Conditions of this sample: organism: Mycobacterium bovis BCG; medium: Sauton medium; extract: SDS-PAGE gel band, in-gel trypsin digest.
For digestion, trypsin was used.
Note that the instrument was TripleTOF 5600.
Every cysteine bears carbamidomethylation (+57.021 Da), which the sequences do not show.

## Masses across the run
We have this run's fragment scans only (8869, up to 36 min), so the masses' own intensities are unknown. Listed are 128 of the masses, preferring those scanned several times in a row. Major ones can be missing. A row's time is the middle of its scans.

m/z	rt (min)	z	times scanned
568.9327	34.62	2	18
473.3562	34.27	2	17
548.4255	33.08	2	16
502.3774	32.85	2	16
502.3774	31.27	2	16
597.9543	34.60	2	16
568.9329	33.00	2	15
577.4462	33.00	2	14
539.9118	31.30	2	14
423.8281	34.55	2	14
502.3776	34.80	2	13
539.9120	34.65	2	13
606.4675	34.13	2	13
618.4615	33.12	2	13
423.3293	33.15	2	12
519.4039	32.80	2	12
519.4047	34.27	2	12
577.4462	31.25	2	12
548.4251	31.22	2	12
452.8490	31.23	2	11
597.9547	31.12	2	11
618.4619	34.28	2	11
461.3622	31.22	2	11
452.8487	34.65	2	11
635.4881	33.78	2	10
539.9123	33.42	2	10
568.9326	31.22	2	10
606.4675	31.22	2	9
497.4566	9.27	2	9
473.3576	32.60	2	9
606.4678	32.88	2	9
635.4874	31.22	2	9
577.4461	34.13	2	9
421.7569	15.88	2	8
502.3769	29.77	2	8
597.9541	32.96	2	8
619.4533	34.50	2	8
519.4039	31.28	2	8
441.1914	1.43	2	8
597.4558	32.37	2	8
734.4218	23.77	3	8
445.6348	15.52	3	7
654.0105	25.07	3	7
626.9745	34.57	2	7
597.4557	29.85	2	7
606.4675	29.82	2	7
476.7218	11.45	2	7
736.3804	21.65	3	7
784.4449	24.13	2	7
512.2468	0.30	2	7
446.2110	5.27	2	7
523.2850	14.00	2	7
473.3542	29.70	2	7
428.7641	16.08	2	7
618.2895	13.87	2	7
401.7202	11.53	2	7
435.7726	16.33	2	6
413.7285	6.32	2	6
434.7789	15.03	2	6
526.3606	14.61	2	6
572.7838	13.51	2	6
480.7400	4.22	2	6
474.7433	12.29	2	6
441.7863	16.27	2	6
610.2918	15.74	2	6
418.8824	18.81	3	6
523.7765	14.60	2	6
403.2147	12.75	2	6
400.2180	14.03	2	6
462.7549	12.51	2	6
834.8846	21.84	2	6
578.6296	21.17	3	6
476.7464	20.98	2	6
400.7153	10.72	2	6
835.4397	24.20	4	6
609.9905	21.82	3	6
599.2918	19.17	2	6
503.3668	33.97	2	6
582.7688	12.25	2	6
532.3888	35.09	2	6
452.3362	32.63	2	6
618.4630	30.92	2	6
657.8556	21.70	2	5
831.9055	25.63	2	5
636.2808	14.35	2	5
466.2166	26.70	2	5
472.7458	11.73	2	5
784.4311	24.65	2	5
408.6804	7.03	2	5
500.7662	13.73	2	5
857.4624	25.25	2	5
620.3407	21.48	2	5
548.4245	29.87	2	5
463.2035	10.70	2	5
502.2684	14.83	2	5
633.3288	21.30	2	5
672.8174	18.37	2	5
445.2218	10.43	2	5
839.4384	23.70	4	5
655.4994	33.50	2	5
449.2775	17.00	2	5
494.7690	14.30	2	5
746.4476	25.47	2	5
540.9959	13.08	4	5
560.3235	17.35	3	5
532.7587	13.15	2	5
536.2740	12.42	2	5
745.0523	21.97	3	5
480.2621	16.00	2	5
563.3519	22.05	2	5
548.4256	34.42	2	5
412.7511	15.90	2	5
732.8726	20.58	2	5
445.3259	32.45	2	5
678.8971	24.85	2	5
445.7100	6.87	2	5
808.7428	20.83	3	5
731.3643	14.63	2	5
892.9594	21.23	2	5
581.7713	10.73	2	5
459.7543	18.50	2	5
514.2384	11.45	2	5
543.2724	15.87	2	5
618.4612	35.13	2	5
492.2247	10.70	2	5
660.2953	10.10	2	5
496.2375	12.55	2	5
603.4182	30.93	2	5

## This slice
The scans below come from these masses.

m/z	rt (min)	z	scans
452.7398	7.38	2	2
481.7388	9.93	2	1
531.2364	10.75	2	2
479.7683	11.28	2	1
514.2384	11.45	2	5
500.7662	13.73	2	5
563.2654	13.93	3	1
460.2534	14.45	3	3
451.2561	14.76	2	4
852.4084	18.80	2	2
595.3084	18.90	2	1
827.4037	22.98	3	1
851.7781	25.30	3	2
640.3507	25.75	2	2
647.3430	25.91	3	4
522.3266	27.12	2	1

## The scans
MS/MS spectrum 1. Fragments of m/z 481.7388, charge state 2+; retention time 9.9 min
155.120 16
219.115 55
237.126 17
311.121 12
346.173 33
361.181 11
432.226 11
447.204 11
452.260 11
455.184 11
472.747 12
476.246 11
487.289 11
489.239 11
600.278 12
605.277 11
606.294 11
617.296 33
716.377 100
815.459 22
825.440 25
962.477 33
Identified fragments: 219.115 is a2, 346.173 is b3, 617.296 is y5, 361.181 is y3, 489.239 is y4
Putative peptide: M[+15.9949]VVQQADR, firm

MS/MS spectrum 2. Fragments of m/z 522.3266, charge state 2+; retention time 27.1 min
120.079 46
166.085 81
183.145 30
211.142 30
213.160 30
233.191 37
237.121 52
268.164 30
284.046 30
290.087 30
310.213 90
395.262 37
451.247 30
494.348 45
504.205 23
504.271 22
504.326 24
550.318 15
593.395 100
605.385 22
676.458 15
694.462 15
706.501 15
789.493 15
Identified fragments: 593.395 is b6, 166.085 is y1, 237.121 is y2, 120.079 is immonium F, 395.262 is b4, 211.142 is int. PI, 213.160 is int. IV, 451.247 is y4, 550.318 is y5
Putative peptide: IAPIVVLTAF, firm

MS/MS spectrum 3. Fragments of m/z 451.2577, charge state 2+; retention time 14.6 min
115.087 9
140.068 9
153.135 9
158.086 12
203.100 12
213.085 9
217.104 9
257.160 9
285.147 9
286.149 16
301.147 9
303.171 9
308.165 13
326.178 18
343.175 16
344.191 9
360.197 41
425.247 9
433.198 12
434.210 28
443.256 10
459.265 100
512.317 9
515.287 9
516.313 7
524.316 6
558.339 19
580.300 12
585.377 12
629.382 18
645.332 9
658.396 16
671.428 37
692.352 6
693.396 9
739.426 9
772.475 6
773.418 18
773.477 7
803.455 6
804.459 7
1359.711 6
Identified fragments: 459.265 is y5, 360.197 is y4, 671.428 is y7, 558.339 is y6, 326.178 is b3-H2O, 286.149 is y3-NH3, 343.175 is y4-NH3, 203.100 is a2, 443.256 is b4, 213.085 is b2-H2O, 344.191 is b3, 425.247 is b4-H2O, 772.475 is y8, 524.316 is b5-H2O
Putative peptide: ETLVVGGAR, firm

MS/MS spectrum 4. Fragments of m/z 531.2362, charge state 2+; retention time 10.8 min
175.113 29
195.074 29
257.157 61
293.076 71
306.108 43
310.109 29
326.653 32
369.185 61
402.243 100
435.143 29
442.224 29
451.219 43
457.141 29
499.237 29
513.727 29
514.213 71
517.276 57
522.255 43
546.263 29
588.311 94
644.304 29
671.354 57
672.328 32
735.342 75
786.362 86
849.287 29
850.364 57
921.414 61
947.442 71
Identified fragments: 402.243 is y3, 588.311 is y5, 735.342 is y6, 947.442 is y8, 257.157 is y2-NH3, 850.364 is y7, 517.276 is y4, 195.074 is b2-NH3, 310.109 is b3-NH3, 457.141 is b4-NH3, 499.237 is p-CH4SO^2
Putative peptide: NPDM[+15.9949]ADQVR, firm

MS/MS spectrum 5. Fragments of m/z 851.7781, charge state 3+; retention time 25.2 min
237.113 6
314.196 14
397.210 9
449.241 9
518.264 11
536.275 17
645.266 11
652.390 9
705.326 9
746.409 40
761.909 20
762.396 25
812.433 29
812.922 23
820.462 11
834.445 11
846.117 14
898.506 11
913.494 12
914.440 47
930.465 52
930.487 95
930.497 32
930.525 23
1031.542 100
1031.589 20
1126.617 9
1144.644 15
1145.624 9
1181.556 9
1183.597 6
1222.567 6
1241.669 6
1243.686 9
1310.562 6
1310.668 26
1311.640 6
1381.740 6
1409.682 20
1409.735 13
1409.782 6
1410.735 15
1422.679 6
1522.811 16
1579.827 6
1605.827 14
Identified fragments: 1031.542 is y11, 930.487 is y10, 914.440 is b7, 746.409 is y8, 812.433 is b14^2, 1310.668 is b11, 1409.682 is b12, 761.909 is b13^2, 536.275 is y6, 1522.811 is b13, 1144.644 is y12, 1605.827 is b14-H2O, 846.117 is p-NH3^3, 518.264 is y6-H2O, 645.266 is b5, 820.462 is y17^2, 898.506 is y18^2, 397.210 is int. PGIE, 449.241 is y5, 1126.617 is y22^2, 1243.686 is y13
Putative peptide: DWDDLLRPGIEVITPSPLSSGSAK, good

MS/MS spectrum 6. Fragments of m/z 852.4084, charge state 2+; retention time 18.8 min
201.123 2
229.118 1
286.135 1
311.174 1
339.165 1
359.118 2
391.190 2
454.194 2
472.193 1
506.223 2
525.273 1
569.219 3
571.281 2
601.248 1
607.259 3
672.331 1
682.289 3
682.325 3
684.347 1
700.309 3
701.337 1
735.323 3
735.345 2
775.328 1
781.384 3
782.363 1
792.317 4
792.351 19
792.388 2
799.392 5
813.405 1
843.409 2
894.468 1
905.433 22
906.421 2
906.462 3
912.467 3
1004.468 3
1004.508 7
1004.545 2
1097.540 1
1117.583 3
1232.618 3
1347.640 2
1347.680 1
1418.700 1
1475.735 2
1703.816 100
Identified fragments: 1703.816 is p, 905.433 is y8, 792.351 is y7, 1004.508 is y9, 799.392 is b8, 735.323 is y6, 1232.618 is y11, 1117.583 is y10, 912.467 is b9, 607.259 is y5, 569.219 is b6-H2O, 700.309 is b7, 781.384 is b8-H2O, 359.118 is int. GADD, 1347.640 is y12, 506.223 is y4, 391.190 is y3, 454.194 is b5-H2O, 843.409 is p-H2O^2, 201.123 is a2, 339.165 is b4-H2O, 894.468 is b9-H2O, 775.328 is y7-NH3, 1097.540 is b11, 1418.700 is y13, 286.135 is b3, 229.118 is b2, 701.337 is y13-NH3^2
Putative peptide: EVGADDLVLGQTDSER, firm

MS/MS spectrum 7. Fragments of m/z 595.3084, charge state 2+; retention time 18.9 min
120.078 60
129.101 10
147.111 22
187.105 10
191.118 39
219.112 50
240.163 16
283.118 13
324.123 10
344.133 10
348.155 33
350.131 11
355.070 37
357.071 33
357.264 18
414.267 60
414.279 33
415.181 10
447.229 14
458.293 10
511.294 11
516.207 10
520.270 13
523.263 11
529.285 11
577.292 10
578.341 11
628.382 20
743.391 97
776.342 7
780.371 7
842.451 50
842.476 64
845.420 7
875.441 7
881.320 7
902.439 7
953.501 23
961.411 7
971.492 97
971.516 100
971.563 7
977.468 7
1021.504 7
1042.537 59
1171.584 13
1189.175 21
Identified fragments: 971.516 is y9, 743.391 is y7, 120.078 is immonium F, 414.267 is y4, 1042.537 is y10, 219.112 is b2, 842.451 is y8, 191.118 is a2, 348.155 is b3, 953.501 is y9-H2O, 147.111 is y1, 447.229 is b4, 511.294 is y5-H2O, 415.181 is int. AEVD, 129.101 is y1-H2O, 776.342 is b7
Putative peptide: FAEVDVDGPLK, firm

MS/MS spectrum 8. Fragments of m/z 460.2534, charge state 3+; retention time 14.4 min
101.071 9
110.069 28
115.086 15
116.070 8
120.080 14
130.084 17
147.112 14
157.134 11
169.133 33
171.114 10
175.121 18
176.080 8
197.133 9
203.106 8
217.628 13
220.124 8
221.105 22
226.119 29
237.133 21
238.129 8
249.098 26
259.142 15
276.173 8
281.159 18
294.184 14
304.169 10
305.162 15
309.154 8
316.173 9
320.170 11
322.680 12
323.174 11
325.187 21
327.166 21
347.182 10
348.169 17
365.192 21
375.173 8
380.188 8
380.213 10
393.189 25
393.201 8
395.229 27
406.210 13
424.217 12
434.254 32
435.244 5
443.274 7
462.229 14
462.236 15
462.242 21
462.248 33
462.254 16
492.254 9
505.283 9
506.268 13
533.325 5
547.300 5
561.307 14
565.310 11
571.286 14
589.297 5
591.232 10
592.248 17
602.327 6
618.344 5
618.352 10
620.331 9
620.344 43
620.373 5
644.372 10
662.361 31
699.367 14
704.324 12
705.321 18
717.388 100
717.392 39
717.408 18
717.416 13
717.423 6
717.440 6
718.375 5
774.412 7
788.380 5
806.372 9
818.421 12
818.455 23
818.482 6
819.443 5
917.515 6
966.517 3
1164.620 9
Identified fragments: 620.344 is y5, 717.392 is y6, 462.248 is b4, 169.133 is a2, 434.254 is a4, 662.361 is b6, 110.069 is immonium H, 395.229 is y3, 818.455 is y7, 325.187 is b3, 327.166 is int. PQT, 365.192 is int. VQH, 281.159 is b5^2, 130.084 is y1-NH3, 147.112 is y1, 120.080 is immonium F, 294.184 is y2, 561.307 is b5, 571.286 is int. PPQTF, 506.268 is y4-NH3, 424.217 is int. TPPQ, 322.680 is b6-H2O^2, 323.174 is b6-NH3^2, 380.213 is b7^2, 101.071 is immonium Q, 505.283 is y4-H2O, 1164.620 is y10-H2O, 276.173 is y2-H2O, 309.154 is int. PQT-H2O, 602.327 is y5-H2O, 917.515 is y8, 966.517 is b9-H2O
Putative peptide: PVQHVTPPQTFK, firm

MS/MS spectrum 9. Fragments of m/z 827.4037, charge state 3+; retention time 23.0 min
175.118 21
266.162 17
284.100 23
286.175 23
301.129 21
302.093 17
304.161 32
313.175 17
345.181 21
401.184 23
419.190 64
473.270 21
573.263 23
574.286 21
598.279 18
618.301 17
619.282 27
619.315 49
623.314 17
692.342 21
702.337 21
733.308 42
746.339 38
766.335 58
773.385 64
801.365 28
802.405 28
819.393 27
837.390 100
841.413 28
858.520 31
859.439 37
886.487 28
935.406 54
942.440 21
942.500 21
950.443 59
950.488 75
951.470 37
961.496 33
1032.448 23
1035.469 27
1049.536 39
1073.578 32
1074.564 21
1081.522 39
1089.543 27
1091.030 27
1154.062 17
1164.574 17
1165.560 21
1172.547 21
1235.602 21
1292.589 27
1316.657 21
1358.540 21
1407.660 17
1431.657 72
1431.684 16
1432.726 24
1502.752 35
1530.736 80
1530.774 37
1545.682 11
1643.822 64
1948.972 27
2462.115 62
Identified fragments: 837.390 is y7, 1530.736 is b15, 1643.822 is b16, 419.190 is y3, 773.385 is y7-CH4SO, 950.443 is y8, 766.335 is y6, 619.315 is y5, 1081.522 is y21-H2O^2, 1049.536 is y9, 746.339 is b7, 859.439 is b8, 1502.752 is a15, 304.161 is y2, 1073.578 is b10, 841.413 is b8-H2O, 1292.589 is y12, 401.184 is y3-H2O, 1316.657 is b13, 175.118 is y1, 301.129 is b2, 345.181 is int. VTSG, 1235.602 is y11, 1164.574 is y10, 618.301 is y11^2, 623.314 is b12^2, 1407.660 is y13, 1431.684 is b14
Putative peptide: YHVTSGTITLDGADVLAM[+15.9949]SIDER, firm

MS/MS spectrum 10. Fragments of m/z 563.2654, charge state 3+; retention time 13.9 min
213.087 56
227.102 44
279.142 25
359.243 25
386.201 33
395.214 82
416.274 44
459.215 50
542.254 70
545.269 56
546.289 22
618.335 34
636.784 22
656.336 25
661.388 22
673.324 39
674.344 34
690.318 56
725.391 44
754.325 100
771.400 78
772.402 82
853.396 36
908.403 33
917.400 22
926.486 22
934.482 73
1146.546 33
Identified fragments: 754.325 is b6, 395.214 is b3, 771.400 is y7, 542.254 is b4, 213.087 is int. PD, 459.215 is y8-NH3^2, 227.102 is int. PE, 853.396 is b7-CH4SO, 674.344 is y6, 386.201 is y7^2, 1146.546 is y10, 359.243 is y3, 656.336 is y6-H2O, 917.400 is b7
Putative peptide: RTHM[+15.9949]PDYPEEGALR, good

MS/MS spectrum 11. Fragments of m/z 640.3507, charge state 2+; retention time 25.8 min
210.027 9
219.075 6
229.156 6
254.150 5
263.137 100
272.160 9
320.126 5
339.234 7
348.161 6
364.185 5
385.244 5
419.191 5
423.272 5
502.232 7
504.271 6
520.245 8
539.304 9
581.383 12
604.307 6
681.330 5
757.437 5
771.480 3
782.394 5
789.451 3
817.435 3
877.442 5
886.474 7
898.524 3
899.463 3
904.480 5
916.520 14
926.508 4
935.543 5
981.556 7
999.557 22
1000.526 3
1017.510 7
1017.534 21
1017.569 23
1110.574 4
Identified fragments: 263.137 is y2, 1017.569 is b10, 999.557 is b10-H2O, 916.520 is b9, 272.160 is b3, 348.161 is int. M[+15.9949]VT, 320.126 is int. TAM[+15.9949], 254.150 is b3-H2O, 364.185 is y3, 385.244 is b4, 681.330 is y6, 877.442 is y8-H2O, 789.451 is a8, 817.435 is b8, 898.524 is b9-H2O
Putative peptide: LGTLLTAM[+15.9949]VTPF, firm

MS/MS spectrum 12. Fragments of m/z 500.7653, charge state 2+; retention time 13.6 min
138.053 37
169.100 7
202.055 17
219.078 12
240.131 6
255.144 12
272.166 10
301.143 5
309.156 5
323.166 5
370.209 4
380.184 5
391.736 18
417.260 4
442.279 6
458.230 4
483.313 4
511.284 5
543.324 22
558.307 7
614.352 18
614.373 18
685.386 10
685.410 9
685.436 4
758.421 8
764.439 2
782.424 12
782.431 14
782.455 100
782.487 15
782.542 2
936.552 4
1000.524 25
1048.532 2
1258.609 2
Identified fragments: 782.455 is y8, 1000.524 is p, 543.324 is y5, 391.736 is y8^2, 614.352 is y6, 255.144 is y2-NH3, 219.078 is b2, 272.166 is y2, 685.410 is y7, 442.279 is y4, 764.439 is y8-H2O
Putative peptide: AM[+15.9949]PAATGIPR, firm

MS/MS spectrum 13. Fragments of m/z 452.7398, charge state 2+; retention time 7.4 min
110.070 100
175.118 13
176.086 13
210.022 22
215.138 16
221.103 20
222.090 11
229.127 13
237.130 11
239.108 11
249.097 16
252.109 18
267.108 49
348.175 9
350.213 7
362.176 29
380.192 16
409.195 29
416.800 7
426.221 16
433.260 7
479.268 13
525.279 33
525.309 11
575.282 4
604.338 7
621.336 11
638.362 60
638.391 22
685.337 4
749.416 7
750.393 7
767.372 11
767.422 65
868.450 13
Identified fragments: 110.070 is immonium H, 767.422 is y6, 638.362 is y5, 267.108 is b2, 525.279 is y4, 362.176 is b3-H2O, 409.195 is y3-NH3, 252.109 is int. HN, 426.221 is y3, 249.097 is b2-H2O, 380.192 is b3, 479.268 is b4, 175.118 is y1, 621.336 is y5-NH3, 749.416 is y6-H2O, 750.393 is y6-NH3
Putative peptide: HEIVHNR, firm

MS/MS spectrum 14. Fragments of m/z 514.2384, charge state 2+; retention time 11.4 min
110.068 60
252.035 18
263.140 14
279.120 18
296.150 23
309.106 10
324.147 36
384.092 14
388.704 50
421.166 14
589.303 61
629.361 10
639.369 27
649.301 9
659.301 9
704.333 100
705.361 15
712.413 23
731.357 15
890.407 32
Identified fragments: nothing assigned
Putative peptide: unknown

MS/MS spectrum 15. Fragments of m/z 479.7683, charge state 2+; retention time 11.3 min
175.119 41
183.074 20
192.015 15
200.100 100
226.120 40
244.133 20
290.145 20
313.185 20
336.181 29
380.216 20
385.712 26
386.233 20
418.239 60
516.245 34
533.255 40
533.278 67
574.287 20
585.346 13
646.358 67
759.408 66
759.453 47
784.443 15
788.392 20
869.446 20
Identified fragments: 200.100 is b2, 533.278 is y4, 646.358 is y5, 418.239 is y3, 175.119 is y1, 516.245 is y4-NH3, 183.074 is b2-NH3, 290.145 is y2, 313.185 is b3, 380.216 is y6^2
Putative peptide: AQLIDKDR, firm

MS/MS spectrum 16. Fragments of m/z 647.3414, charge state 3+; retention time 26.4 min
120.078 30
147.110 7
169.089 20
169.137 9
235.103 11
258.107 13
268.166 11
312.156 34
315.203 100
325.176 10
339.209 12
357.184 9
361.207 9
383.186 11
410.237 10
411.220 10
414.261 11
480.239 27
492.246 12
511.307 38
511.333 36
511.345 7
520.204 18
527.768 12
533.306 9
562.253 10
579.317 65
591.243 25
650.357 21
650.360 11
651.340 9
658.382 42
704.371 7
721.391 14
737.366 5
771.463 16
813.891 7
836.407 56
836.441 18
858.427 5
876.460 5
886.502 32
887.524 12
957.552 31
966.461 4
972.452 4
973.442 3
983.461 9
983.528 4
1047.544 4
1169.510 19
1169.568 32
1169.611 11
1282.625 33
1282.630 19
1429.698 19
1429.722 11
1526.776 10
Identified fragments: 315.203 is y3, 579.317 is b6, 836.407 is b9, 658.382 is y6, 511.333 is y5, 312.156 is b3, 1169.568 is b12, 886.502 is y8, 957.552 is y9, 120.078 is immonium F, 480.239 is b5, 650.357 is b7, 1429.698 is b14, 1282.630 is b13, 771.463 is y7, 721.391 is b8, 258.107 is int. AAD, 268.166 is int. PAV, 410.237 is int. PAVAA, 1526.776 is b15, 169.137 is a2, 147.110 is y1
Putative peptide: PVDPAVAADFADLFPVPAK, firm

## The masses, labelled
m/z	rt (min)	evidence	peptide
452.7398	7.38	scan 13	HEIVHNR
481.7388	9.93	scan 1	M[+15.9949]VVQQADR
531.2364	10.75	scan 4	NPDM[+15.9949]ADQVR
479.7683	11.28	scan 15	AQLIDKDR
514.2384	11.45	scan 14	unassigned
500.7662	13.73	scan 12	AM[+15.9949]PAATGIPR
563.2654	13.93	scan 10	RTHM[+15.9949]PDYPEEGALR
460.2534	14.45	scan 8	PVQHVTPPQTFK
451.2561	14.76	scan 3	ETLVVGGAR
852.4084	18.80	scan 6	EVGADDLVLGQTDSER
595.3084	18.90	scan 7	FAEVDVDGPLK
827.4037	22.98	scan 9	YHVTSGTITLDGADVLAM[+15.9949]SIDER
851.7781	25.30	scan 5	DWDDLLRPGIEVITPSPLSSGSAK
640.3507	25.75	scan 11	LGTLLTAM[+15.9949]VTPF
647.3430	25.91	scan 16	PVDPAVAADFADLFPVPAK
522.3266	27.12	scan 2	IAPIVVLTAF